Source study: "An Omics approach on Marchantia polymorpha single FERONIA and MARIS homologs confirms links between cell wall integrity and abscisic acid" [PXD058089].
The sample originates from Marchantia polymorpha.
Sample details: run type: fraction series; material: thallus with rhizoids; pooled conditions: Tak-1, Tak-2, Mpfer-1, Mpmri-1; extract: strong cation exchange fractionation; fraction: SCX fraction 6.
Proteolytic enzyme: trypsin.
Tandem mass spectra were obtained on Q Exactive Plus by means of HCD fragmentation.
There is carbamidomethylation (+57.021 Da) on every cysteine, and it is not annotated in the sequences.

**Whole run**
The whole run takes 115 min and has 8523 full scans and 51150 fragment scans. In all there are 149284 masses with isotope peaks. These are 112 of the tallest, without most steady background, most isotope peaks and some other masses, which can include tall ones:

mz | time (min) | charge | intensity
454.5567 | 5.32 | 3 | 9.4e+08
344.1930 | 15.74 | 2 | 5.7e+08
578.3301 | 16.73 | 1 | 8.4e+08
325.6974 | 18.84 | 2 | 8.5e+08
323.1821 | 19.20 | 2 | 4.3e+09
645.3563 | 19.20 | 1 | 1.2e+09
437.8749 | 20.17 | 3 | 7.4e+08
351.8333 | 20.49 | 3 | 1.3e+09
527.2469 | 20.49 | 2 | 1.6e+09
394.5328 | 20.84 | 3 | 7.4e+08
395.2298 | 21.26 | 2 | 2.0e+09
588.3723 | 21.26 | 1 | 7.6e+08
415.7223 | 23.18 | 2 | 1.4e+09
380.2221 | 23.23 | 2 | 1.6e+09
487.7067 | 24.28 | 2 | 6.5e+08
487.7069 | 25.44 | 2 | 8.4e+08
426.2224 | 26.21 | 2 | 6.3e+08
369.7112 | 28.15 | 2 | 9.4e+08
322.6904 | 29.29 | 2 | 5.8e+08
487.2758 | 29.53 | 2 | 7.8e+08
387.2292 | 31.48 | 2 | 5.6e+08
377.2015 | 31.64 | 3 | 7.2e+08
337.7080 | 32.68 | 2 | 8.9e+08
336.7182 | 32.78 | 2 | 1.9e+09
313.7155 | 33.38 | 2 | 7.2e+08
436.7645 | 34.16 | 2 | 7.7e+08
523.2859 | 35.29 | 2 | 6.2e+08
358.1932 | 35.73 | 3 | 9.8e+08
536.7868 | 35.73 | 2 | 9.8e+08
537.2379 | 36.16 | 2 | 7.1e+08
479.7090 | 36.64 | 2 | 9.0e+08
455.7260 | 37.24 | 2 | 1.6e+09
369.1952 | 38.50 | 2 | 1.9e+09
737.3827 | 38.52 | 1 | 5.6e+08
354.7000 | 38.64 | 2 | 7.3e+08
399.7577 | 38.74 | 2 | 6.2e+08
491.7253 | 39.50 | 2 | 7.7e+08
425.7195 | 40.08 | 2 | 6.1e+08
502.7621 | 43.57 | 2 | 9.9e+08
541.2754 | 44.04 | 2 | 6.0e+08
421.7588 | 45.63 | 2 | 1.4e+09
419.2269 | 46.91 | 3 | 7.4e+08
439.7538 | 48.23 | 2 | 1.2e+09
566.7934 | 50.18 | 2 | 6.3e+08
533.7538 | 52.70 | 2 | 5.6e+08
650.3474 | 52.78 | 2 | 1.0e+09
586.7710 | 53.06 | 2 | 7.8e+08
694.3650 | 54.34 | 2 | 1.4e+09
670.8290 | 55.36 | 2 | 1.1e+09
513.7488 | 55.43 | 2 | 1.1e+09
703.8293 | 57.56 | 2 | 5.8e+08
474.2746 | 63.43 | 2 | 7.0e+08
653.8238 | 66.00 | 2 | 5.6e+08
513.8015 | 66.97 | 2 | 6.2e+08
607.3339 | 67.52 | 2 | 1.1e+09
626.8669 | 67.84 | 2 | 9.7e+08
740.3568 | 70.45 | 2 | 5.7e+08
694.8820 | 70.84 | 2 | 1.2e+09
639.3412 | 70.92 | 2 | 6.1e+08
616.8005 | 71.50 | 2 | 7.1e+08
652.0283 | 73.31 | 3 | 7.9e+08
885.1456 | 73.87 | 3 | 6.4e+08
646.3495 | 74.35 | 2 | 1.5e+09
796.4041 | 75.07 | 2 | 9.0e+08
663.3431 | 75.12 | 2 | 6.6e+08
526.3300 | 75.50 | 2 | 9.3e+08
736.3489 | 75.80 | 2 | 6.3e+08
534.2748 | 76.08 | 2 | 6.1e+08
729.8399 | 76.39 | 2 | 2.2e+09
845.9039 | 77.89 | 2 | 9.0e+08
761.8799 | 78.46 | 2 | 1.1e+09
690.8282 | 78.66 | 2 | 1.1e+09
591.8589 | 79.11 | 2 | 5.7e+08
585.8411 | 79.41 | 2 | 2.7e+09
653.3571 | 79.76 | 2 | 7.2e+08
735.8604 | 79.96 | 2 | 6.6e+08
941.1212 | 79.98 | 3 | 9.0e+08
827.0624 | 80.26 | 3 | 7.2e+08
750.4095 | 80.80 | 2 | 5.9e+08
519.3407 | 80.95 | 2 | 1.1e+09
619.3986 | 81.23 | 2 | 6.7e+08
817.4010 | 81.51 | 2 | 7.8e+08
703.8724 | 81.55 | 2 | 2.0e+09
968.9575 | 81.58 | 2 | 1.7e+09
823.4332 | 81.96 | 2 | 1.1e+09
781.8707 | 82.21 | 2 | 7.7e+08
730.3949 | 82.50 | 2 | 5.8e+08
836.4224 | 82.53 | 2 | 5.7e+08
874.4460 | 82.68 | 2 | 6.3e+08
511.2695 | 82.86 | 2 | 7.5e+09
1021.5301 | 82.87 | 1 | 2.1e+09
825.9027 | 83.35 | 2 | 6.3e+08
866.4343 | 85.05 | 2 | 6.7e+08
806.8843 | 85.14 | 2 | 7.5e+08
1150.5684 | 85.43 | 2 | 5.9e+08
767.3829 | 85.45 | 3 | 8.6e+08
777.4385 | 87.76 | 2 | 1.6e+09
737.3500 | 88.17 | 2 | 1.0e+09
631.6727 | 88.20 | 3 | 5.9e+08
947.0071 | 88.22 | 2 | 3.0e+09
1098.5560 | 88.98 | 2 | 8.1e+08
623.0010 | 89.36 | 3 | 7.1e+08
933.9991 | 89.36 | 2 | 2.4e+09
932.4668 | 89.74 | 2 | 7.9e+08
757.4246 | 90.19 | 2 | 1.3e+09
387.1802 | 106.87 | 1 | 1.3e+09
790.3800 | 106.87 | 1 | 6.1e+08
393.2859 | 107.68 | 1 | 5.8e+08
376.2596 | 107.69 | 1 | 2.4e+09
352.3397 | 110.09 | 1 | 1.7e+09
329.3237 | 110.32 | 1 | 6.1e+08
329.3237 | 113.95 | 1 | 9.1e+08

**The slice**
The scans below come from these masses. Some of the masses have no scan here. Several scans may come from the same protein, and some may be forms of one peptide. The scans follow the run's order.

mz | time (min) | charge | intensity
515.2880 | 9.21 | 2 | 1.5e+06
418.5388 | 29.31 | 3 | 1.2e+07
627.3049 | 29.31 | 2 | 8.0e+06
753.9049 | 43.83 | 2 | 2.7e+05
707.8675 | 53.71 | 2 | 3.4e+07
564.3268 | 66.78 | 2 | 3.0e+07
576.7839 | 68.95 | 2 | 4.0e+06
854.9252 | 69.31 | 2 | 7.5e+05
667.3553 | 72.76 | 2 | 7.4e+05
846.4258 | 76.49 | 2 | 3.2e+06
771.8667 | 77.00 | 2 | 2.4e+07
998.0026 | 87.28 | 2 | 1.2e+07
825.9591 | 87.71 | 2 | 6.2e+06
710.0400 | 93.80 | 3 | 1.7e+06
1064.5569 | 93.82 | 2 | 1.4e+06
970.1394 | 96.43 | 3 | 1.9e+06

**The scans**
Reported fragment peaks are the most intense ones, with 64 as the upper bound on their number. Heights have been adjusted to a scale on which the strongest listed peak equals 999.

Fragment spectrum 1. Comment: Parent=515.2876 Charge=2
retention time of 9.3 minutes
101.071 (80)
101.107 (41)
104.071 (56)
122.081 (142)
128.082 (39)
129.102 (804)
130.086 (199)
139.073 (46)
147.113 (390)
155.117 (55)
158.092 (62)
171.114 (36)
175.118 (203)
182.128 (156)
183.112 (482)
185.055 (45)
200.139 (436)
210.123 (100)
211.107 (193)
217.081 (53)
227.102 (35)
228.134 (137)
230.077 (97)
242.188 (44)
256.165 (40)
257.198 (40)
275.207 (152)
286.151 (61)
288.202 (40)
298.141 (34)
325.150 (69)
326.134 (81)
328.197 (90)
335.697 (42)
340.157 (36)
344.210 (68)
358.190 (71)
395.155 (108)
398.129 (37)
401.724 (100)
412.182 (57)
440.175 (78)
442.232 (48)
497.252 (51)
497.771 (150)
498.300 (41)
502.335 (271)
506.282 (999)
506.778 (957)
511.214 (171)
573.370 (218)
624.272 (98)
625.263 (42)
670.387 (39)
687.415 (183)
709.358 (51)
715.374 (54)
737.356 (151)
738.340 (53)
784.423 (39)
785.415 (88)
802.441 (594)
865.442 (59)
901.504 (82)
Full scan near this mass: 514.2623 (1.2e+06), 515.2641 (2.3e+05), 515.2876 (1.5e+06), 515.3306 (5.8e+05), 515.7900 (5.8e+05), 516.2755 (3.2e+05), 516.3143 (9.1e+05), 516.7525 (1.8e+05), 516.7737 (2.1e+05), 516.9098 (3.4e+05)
Peak identities: 101.071 = a1, 101.107 = immonium K, 129.102 = y1-H2O, 130.086 = y1-NH3, 147.113 = y1, 171.114 = int(GL), 200.139 = a2, 210.123 = b2-H2O, 211.107 = b2-NH3, 228.134 = b2, 230.077 = int(DN), 257.198 = y2-H2O, 275.207 = y2, 325.150 = b3-H2O, 326.134 = b3-NH3, 335.697 = y7-NH3 2+, 344.210 = y7 2+, 401.724 = y8 2+, 440.175 = b4-NH3, 442.232 = b9 2+, 502.335 = y5, 506.282 = parent-H2O 2+, 506.778 = parent-NH3 2+, 511.214 = b5-NH3, 573.370 = y6, 624.272 = b7-H2O, 625.263 = b7-NH3, 670.387 = y7-NH3, 687.415 = y7, 737.356 = b8-H2O, 738.340 = b8-NH3, 784.423 = y8-H2O, 785.415 = y8-NH3, 802.441 = y8, 901.504 = y9
Best match: QVDNAGGLKK
Posterior probability: 0.99

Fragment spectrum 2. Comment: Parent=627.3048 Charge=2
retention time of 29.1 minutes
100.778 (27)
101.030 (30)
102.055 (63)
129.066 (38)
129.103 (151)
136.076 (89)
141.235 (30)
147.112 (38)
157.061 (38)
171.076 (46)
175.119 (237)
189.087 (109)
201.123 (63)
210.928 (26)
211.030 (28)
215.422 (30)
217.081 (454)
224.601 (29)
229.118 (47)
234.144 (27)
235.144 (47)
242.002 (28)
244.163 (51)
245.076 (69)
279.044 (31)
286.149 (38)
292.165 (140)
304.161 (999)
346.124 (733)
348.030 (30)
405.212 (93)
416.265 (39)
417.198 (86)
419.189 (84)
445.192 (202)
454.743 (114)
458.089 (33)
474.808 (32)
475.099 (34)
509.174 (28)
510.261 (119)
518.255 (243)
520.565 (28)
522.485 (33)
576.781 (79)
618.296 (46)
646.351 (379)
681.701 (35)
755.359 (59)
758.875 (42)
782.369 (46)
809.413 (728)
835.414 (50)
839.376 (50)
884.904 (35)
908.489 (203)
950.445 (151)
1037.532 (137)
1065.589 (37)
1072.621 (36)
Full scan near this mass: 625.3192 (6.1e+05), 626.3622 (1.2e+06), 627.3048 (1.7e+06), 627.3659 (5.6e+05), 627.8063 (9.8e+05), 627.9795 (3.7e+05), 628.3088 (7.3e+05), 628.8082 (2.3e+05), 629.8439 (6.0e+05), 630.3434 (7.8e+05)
Peak identities: 102.055 = immonium E, 136.076 = immonium Y, 175.119 = y1, 189.087 = a2, 201.123 = int(EV-CO), 217.081 = b2, 229.118 = int(EV), 245.076 = int(DE), 286.149 = y2-H2O, 292.165 = int(YK), 304.161 = y2, 346.124 = b3, 405.212 = y6 2+, 417.198 = a4, 419.189 = y3, 445.192 = b4, 454.743 = y7 2+, 510.261 = y8-H2O 2+, 518.255 = y4, 576.781 = y9 2+, 618.296 = parent-H2O 2+, 646.351 = y5, 809.413 = y6, 835.414 = b7, 908.489 = y7, 950.445 = b8, 1037.532 = y8
Best match: TDEVYKVDER
Posterior probability: 0.99

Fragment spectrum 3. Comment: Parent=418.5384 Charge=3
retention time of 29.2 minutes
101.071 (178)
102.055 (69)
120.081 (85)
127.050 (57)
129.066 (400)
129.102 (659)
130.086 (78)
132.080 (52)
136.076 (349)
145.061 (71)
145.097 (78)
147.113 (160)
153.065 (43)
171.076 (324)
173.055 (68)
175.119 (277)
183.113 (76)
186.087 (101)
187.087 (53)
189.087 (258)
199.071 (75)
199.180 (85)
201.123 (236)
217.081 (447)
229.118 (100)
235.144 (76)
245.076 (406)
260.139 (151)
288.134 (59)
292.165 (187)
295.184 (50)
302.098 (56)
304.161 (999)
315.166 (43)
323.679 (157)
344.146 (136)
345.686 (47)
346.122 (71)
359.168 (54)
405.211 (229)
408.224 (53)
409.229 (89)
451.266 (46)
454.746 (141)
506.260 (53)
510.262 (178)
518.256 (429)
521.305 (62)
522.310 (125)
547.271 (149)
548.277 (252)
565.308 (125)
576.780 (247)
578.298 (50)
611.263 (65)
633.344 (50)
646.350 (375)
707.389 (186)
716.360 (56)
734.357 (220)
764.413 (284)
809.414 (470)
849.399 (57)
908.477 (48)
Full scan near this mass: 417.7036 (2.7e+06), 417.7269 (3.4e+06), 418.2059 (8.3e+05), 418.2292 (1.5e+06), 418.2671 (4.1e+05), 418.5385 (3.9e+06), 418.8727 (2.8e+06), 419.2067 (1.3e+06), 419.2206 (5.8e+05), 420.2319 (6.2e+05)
The same neutral mass as scan 2, at another charge and at about the same time. The peaks in common include that scan's y2, y4, y5, y6, y6 2+, y7, y7 2+ and y9 2+.
Peak identities: 102.055 = immonium E, 136.076 = immonium Y, 175.119 = y1, 189.087 = a2, 199.071 = b2-H2O, 201.123 = int(EV-CO), 217.081 = b2, 229.118 = int(EV), 245.076 = int(DE), 292.165 = int(YK), 304.161 = y2, 315.166 = y5-NH3 2+, 323.679 = y5 2+, 344.146 = int(DEV), 346.122 = b3, 405.211 = y6 2+, 454.746 = y7 2+, 506.260 = int(YKVD), 510.262 = y8-H2O 2+, 518.256 = y4, 576.780 = y9 2+, 646.350 = y5, 809.414 = y6, 908.477 = y7
Best match: TDEVYKVDER
Posterior probability: 0.99

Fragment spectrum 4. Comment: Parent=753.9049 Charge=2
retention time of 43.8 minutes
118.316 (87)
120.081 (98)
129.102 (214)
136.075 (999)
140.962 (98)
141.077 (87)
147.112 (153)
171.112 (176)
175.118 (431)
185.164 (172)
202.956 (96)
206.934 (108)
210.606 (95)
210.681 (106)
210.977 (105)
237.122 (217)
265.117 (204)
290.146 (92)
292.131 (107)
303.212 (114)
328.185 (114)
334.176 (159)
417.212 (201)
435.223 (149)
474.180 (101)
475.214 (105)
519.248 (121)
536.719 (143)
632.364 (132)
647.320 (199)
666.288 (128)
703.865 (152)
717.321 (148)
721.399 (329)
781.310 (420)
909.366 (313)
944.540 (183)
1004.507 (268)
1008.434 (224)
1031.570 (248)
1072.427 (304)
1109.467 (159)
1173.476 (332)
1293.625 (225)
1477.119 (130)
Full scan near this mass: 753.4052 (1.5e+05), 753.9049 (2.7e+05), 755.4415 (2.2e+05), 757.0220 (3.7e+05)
Peak identities: 175.118 = y1, 185.164 = a2, 303.212 = y2, 328.185 = b3, 475.214 = b4, 632.364 = y5, 647.320 = y11 2+, 703.865 = y12 2+, 721.399 = parent-CH4SO 2+, 944.540 = y8, 1031.570 = y9, 1293.625 = y11
Best match: VLDM[Oxidation]SAQLETVKR isolated at M+1
Posterior probability: 0.99

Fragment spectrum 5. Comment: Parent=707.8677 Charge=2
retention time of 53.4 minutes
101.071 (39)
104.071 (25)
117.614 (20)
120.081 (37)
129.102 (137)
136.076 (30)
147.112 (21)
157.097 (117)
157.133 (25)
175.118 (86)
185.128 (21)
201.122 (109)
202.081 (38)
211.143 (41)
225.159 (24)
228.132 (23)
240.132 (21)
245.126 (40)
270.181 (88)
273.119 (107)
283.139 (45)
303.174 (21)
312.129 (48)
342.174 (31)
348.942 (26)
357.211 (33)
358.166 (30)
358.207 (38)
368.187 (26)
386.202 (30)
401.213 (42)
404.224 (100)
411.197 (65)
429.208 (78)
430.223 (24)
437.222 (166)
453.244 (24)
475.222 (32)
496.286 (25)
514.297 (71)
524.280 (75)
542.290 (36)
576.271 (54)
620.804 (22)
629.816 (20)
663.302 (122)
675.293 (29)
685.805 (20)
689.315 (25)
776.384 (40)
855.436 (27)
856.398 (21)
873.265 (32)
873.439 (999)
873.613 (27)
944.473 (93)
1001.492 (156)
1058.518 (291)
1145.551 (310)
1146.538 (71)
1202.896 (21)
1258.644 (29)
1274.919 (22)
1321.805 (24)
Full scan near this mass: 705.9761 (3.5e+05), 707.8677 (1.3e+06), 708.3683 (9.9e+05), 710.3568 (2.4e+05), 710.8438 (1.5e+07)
Peak identities: 101.071 = immonium Q, 129.102 = a2, 157.097 = b2, 175.118 = y1, 201.122 = int(LS), 202.081 = int(SGG), 211.143 = int(PL), 270.181 = b3, 273.119 = int(SGGA), 283.139 = int(GGAP), 303.174 = y2, 357.211 = b4, 404.224 = y3, 437.222 = y8 2+, 453.244 = b6-H2O, 514.297 = a7, 524.280 = b7-H2O, 542.290 = b7, 576.271 = y5, 629.816 = y13 2+, 663.302 = y6, 776.384 = y7, 855.436 = y8-H2O, 873.439 = y8, 944.473 = y9, 1001.492 = y10, 1058.518 = y11, 1145.551 = y12, 1258.644 = y13
Best match: GVLSGGAPLSGDTQR
Posterior probability: 0.99

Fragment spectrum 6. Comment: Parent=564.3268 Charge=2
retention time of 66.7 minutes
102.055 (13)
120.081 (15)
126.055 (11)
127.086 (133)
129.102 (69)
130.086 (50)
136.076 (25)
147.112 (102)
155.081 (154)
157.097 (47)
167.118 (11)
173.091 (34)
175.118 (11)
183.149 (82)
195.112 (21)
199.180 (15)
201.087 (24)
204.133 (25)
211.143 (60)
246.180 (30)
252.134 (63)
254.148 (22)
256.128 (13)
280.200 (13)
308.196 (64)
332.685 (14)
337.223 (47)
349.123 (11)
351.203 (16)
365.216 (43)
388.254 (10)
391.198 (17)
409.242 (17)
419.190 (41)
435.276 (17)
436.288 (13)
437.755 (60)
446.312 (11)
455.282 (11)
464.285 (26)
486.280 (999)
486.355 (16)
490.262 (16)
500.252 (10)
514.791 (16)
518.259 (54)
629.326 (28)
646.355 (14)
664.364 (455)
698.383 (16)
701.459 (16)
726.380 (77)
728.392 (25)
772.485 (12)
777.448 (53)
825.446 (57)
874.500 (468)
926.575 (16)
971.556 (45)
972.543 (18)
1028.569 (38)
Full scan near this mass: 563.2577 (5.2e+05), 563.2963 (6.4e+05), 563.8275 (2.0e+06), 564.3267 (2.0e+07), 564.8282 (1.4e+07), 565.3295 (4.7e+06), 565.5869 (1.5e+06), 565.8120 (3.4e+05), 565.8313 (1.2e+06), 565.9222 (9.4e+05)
Peak identities: 127.086 = int(GP-CO), 129.102 = a2, 130.086 = y1-NH3, 136.076 = immonium Y, 147.112 = y1, 155.081 = int(GP), 157.097 = b2, 167.118 = int(PP-CO), 183.149 = int(PI-CO), 195.112 = int(PP), 211.143 = int(PI), 246.180 = y2, 252.134 = int(GPP), 254.148 = b3, 256.128 = int(PSA), 308.196 = int(PPI), 332.685 = y6 2+, 351.203 = b4, 365.216 = int(GPPI), 409.242 = y3, 419.190 = int(PSAY), 436.288 = a5, 437.755 = y8 2+, 464.285 = b5, 486.280 = y9 2+, 514.791 = y10 2+, 518.259 = int(PSAYV), 629.326 = int(PIPSAY), 646.355 = y6-H2O, 664.364 = y6, 777.448 = y7, 874.500 = y8, 971.556 = y9, 1028.569 = y10
Best match: VGPPIPSAYVK
Posterior probability: 0.99

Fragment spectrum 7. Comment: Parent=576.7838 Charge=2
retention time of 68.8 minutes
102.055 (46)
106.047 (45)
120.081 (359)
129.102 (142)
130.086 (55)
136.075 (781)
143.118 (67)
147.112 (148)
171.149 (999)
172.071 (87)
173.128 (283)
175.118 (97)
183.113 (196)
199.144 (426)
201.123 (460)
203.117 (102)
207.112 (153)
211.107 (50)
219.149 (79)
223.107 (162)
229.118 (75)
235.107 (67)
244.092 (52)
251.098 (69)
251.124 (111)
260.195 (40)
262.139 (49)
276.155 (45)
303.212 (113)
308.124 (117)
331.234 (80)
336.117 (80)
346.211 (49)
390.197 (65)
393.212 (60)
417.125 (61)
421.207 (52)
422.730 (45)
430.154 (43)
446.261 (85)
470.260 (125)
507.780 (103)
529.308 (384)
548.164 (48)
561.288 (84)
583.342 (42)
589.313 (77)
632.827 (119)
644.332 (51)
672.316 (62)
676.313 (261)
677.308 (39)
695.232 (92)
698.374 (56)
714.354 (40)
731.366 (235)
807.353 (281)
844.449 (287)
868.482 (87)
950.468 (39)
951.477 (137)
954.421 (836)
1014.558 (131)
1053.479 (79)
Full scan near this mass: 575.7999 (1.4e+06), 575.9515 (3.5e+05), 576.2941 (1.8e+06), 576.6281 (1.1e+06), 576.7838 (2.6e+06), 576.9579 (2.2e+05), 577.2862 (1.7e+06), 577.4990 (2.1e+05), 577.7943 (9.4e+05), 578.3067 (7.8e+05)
Peak identities: 120.081 = immonium F, 129.102 = y1-H2O, 130.086 = y1-NH3, 147.112 = y1, 171.149 = a2, 199.144 = b2, 260.195 = y2, 331.234 = y3, 346.211 = b3, 417.125 = int(DDDA), 446.261 = y4, 561.288 = y5, 676.313 = y6, 807.353 = y7, 954.421 = y8
Best match: VVFMDDDAIK
Posterior probability: 0.99

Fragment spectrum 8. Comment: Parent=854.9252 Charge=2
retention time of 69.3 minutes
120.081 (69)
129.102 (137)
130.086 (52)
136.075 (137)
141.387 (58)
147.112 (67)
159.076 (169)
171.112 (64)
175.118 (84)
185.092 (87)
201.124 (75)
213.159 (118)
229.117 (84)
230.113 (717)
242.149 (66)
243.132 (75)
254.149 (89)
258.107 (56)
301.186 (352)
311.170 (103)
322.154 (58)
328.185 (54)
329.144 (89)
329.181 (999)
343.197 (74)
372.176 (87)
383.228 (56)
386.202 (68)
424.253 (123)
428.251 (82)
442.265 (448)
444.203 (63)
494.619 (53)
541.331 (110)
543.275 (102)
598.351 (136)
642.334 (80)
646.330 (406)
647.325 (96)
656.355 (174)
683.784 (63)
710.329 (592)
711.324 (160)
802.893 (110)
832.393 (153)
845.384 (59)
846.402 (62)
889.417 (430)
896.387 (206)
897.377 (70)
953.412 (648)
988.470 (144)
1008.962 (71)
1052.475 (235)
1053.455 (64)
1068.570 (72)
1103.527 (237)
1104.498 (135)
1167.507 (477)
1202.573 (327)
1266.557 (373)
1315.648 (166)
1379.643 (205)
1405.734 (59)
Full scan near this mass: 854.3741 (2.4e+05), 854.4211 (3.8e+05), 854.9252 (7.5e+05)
Peak identities: 136.075 = immonium Y, 159.076 = b2, 171.112 = int(AV), 175.118 = y1, 213.159 = int(VI), 230.113 = b3, 242.149 = int(AAV), 301.186 = a4, 311.170 = b4-H2O, 322.154 = y2, 328.185 = int(IVD), 329.144 = int(DVGG), 329.181 = b4, 424.253 = b5-H2O, 442.265 = b5, 541.331 = b6, 646.330 = y6-CH4SO, 656.355 = b7, 710.329 = y6, 832.393 = y8-CH4SO, 889.417 = y9-CH4SO, 896.387 = y8, 953.412 = y9, 1052.475 = y10, 1167.507 = y11, 1202.573 = y12-CH4SO, 1266.557 = y12, 1315.648 = b14, 1379.643 = y13
Best match: SAAVIVDVGGEPGYAM[Oxidation]R isolated at M+1
Posterior probability: 0.95

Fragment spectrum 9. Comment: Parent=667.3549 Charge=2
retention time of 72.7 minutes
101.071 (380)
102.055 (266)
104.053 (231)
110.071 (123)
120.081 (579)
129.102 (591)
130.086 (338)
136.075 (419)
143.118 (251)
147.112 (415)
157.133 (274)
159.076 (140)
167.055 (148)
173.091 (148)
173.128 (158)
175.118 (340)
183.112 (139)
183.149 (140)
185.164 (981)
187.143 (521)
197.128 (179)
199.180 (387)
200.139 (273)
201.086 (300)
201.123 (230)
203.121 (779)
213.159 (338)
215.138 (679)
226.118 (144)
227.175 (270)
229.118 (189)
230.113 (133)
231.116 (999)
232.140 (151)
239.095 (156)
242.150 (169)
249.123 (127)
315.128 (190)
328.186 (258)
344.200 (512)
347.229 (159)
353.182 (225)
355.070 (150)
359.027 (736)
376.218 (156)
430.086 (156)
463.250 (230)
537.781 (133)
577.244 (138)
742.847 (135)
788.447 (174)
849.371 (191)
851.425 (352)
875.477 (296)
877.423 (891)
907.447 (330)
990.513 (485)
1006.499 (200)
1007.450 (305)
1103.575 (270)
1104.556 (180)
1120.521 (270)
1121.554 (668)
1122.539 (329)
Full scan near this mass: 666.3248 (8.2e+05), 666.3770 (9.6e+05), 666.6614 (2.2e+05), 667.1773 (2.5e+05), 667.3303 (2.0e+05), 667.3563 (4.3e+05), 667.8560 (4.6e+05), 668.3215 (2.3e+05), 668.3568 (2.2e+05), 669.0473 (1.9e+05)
Peak identities: 101.071 = immonium Q, 102.055 = immonium E, 104.053 = immonium M, 129.102 = y1-H2O, 130.086 = y1-NH3, 147.112 = y1, 185.164 = a2, 213.159 = b2, 328.186 = b3, 347.229 = y3, 788.447 = y7, 875.477 = y8, 1121.554 = y10
Best match: VLDMSAQLETVK
Posterior probability: 0.99

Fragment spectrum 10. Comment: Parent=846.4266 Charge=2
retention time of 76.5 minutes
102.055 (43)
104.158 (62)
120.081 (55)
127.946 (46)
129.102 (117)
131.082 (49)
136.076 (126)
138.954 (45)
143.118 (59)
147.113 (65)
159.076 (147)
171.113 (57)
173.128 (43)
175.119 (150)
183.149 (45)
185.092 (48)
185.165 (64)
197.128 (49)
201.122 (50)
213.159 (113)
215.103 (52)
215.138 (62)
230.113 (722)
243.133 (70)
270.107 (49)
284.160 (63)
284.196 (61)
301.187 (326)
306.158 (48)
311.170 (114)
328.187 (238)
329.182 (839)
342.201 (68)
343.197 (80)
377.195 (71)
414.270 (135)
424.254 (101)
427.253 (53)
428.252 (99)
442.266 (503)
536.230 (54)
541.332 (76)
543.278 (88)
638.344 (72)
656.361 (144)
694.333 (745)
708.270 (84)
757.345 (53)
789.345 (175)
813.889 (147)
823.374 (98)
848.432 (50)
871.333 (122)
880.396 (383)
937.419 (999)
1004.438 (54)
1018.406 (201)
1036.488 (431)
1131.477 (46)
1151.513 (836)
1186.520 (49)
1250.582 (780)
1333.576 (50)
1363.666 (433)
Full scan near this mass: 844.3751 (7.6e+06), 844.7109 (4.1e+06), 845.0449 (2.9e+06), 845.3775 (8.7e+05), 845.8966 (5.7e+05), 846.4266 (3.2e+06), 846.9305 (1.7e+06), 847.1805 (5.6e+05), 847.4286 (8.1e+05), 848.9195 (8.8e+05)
Peak identities: 102.055 = immonium E, 131.082 = a2, 136.076 = immonium Y, 143.118 = int(AV-CO), 159.076 = b2, 171.113 = int(AV), 175.119 = y1, 185.165 = int(VI-CO), 213.159 = int(VI), 215.103 = int(VD), 230.113 = b3, 284.196 = int(AVI), 301.187 = a4, 306.158 = y2, 311.170 = b4-H2O, 328.187 = int(IVD), 329.182 = b4, 377.195 = y3, 414.270 = a5, 424.254 = b5-H2O, 427.253 = int(VIVD), 442.266 = b5, 541.332 = b6, 638.344 = b7-H2O, 656.361 = b7, 694.333 = y6, 823.374 = y7, 880.396 = y8, 937.419 = y9, 1036.488 = y10, 1151.513 = y11, 1250.582 = y12, 1363.666 = y13
Best match: SAAVIVDVGGEPGYAMR
Posterior probability: 0.99

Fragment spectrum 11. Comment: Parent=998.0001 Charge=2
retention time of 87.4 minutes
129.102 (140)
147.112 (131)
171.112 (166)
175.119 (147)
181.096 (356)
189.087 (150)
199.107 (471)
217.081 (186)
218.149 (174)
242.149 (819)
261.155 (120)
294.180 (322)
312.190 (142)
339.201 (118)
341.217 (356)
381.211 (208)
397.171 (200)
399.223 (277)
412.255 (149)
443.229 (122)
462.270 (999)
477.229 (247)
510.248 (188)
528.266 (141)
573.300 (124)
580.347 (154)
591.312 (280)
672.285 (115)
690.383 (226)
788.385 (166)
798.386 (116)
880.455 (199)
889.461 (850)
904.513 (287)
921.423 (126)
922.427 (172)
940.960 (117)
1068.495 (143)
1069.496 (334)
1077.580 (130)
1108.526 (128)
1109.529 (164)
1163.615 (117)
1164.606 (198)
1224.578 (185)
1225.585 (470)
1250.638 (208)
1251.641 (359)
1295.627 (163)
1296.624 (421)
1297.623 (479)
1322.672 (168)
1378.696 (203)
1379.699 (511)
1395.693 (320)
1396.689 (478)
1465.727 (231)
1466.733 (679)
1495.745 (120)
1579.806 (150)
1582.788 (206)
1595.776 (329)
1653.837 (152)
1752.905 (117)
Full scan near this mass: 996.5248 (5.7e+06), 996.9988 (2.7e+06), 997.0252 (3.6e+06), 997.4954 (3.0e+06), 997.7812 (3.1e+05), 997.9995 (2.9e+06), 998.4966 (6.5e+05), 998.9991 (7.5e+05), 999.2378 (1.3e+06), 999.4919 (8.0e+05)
Peak identities: 129.102 = y1-H2O, 147.112 = y1, 189.087 = a2, 217.081 = b2, 218.149 = y2, 294.180 = int(PTL-H2O), 312.190 = int(PTL), 397.171 = b4-H2O, 399.223 = int(PTLS), 462.270 = y4, 528.266 = b5, 573.300 = y5-H2O, 591.312 = y5, 690.383 = y6, 1163.615 = y10, 1250.638 = y11, 1251.641 = y11 13C, 1378.696 = y13, 1379.699 = y13 13C, 1465.727 = y14, 1466.733 = y14 13C
Best match: SEPTLSGASSSWIVEPFAK isolated at M+2
Posterior probability: 0.99

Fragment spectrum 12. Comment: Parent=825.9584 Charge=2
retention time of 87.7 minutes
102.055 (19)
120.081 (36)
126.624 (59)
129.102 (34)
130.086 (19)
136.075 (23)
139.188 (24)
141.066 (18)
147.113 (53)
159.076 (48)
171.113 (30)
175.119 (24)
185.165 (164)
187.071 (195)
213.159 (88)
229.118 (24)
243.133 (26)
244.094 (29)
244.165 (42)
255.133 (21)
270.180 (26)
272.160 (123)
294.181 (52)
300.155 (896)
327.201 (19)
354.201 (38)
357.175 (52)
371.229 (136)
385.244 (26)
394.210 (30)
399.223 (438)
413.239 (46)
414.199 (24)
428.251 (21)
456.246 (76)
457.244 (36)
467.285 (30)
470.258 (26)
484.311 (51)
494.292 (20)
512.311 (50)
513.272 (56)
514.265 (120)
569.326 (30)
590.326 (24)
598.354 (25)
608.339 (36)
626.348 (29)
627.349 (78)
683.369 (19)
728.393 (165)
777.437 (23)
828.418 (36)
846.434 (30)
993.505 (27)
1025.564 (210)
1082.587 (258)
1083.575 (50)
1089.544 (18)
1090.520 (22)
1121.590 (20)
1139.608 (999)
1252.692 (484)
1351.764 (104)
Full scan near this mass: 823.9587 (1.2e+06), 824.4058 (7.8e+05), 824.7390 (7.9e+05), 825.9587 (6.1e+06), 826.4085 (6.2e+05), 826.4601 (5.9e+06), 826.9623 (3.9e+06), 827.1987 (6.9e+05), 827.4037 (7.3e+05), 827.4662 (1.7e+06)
Peak identities: 102.055 = immonium E, 120.081 = immonium F, 129.102 = y1-H2O, 130.086 = y1-NH3, 136.075 = immonium Y, 147.113 = y1, 159.076 = a2, 171.113 = int(IG), 185.165 = int(IV-CO), 187.071 = b2, 213.159 = int(IV), 243.133 = int(EI), 270.180 = int(VIG), 272.160 = a3, 294.181 = y2, 300.155 = b3, 327.201 = int(VIGG), 371.229 = a4, 399.223 = b4, 456.246 = y8-NH3 2+, 457.244 = y3, 484.311 = a5, 494.292 = b5-H2O, 512.311 = b5, 514.265 = y4, 569.326 = b6, 598.354 = a7, 608.339 = b7-H2O, 626.348 = b7, 627.349 = y5, 728.393 = y6, 1025.564 = y9, 1082.587 = y10, 1121.590 = y11-H2O, 1139.608 = y11, 1252.692 = y12, 1351.764 = y13
Best match: GEIVIGGPTVTLGYFK
Posterior probability: 0.99

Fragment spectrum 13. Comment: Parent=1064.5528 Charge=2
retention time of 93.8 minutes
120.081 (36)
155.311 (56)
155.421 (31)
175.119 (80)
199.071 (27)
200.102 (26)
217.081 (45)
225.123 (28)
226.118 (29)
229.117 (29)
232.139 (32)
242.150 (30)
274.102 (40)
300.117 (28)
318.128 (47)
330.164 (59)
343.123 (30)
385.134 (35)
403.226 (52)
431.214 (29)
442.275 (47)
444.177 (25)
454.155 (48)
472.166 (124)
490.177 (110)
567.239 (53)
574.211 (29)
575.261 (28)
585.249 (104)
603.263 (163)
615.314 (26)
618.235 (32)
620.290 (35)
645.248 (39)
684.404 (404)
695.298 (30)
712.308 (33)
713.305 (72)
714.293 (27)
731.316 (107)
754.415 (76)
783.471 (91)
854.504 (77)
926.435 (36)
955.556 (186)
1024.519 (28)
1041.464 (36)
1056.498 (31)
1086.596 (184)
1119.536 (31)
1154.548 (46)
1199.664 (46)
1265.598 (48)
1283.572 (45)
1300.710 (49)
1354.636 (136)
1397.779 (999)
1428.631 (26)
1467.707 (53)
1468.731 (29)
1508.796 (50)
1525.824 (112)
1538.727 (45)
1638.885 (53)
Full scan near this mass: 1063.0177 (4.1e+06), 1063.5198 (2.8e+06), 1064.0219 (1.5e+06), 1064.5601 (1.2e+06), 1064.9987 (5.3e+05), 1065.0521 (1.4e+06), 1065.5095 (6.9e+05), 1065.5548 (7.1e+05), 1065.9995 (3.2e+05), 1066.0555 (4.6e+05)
Peak identities: 175.119 = y1, 199.071 = int(DT-H2O), 217.081 = int(DT), 226.118 = int(QP), 229.117 = int(LD), 242.150 = int(LQ), 274.102 = b3, 300.117 = int(TSE-H2O), 318.128 = int(TSE), 330.164 = int(SEL), 343.123 = b4-H2O, 403.226 = y3, 431.214 = int(TSEL), 472.166 = b5-H2O, 490.177 = b5, 585.249 = b6-H2O, 603.263 = b6, 615.314 = int(PTLMTA), 684.404 = y6, 713.305 = b7-H2O, 714.293 = b7-NH3, 731.316 = b7, 754.415 = y14-H2O 2+, 783.471 = y7, 854.504 = y8, 955.556 = y9, 1086.596 = y10, 1199.664 = y11, 1300.710 = y12, 1397.779 = y13, 1508.796 = y14-NH3, 1525.824 = y14
Best match: GDTSELQPTLMTAVPAILDR
Posterior probability: 0.99

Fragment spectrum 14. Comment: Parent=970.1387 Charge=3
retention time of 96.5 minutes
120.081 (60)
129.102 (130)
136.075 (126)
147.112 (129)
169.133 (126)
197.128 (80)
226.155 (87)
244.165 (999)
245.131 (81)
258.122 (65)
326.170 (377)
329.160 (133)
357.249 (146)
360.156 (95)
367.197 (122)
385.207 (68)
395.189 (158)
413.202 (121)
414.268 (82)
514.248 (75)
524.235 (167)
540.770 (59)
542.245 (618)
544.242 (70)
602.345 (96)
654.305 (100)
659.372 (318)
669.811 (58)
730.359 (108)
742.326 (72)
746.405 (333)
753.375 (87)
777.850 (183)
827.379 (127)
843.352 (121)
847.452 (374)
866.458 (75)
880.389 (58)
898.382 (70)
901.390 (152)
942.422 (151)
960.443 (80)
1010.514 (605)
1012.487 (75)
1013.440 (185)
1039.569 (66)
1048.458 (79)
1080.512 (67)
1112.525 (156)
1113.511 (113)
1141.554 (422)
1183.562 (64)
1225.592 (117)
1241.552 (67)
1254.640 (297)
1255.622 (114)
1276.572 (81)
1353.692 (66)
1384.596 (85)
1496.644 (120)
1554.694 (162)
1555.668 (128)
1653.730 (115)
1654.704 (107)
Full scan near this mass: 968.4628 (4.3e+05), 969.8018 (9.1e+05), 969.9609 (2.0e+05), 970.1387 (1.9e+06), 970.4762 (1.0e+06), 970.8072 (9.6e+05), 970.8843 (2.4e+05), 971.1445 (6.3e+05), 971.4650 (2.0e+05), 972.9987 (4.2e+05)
Peak identities: 120.081 = immonium F, 129.102 = y1-H2O, 136.075 = immonium Y, 147.112 = y1, 169.133 = int(PV-CO), 197.128 = int(PV), 226.155 = y2-H2O, 244.165 = y2, 245.131 = int(IM), 326.170 = int(PVE), 357.249 = y3, 360.156 = int(PDF), 385.207 = a4, 395.189 = b4-H2O, 413.202 = b4, 414.268 = y4, 514.248 = a5, 524.235 = b5-H2O, 542.245 = b5, 544.242 = int(PDFPS), 602.345 = y6, 659.372 = y7, 746.405 = y8, 847.452 = y9, 901.390 = b8, 1010.514 = y10, 1141.554 = y11, 1254.640 = y12, 1353.692 = y13, 1384.596 = b13, 1554.694 = b15
Best match: ESPVEPDFPSPSDVAVIMYTSGSTGLPK isolated at M+1
Posterior probability: 0.99

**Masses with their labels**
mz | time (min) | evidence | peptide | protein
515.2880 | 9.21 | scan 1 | QVDNAGGLKK | AMP-dependent synthetase/ligase domain-containing protein (A0AAF6AUF4)
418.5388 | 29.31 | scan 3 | TDEVYKVDER | AMP-dependent synthetase/ligase domain-containing protein (A0AAF6AUF4)
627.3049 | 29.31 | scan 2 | TDEVYKVDER | AMP-dependent synthetase/ligase domain-containing protein (A0AAF6AUF4)
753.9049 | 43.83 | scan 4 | VLDM[Oxidation]SAQLETVKR isolated at M+1 | AMP-dependent synthetase/ligase domain-containing protein (A0AAF6AUF4)
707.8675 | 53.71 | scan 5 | GVLSGGAPLSGDTQR | AMP-dependent synthetase/ligase domain-containing protein (A0AAF6AUF4)
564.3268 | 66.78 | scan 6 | VGPPIPSAYVK | AMP-dependent synthetase/ligase domain-containing protein (A0AAF6AUF4)
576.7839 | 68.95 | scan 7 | VVFMDDDAIK | AMP-dependent synthetase/ligase domain-containing protein (A0AAF6AUF4)
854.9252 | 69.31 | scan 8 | SAAVIVDVGGEPGYAM[Oxidation]R isolated at M+1 | AMP-dependent synthetase/ligase domain-containing protein (A0AAF6AUF4)
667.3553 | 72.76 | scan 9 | VLDMSAQLETVK | AMP-dependent synthetase/ligase domain-containing protein (A0AAF6AUF4)
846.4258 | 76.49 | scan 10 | SAAVIVDVGGEPGYAMR | AMP-dependent synthetase/ligase domain-containing protein (A0AAF6AUF4)
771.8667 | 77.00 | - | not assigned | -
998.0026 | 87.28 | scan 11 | SEPTLSGASSSWIVEPFAK isolated at M+2 | AMP-dependent synthetase/ligase domain-containing protein (A0AAF6AUF4)
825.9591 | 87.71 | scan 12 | GEIVIGGPTVTLGYFK | AMP-dependent synthetase/ligase domain-containing protein (A0AAF6AUF4)
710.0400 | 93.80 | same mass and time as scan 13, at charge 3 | GDTSELQPTLMTAVPAILDR | AMP-dependent synthetase/ligase domain-containing protein (A0AAF6AUF4)
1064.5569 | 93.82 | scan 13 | GDTSELQPTLMTAVPAILDR | AMP-dependent synthetase/ligase domain-containing protein (A0AAF6AUF4)
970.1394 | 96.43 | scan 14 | ESPVEPDFPSPSDVAVIMYTSGSTGLPK isolated at M+1 | AMP-dependent synthetase/ligase domain-containing protein (A0AAF6AUF4)

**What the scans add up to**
- Scans 1, 2, 3, 4, 5, 6, 7, 8, 9, 10, 11, 12, 13 and 14: 12 peptides of AMP-dependent synthetase/ligase domain-containing protein (Mp_1g26180, A0AAF6AUF4). These scans cover residues 64-80, 230-271, 278-305, 380-399, 407-416, 463-477, 513-523, 542-557 and 562-571 of its 735 residues.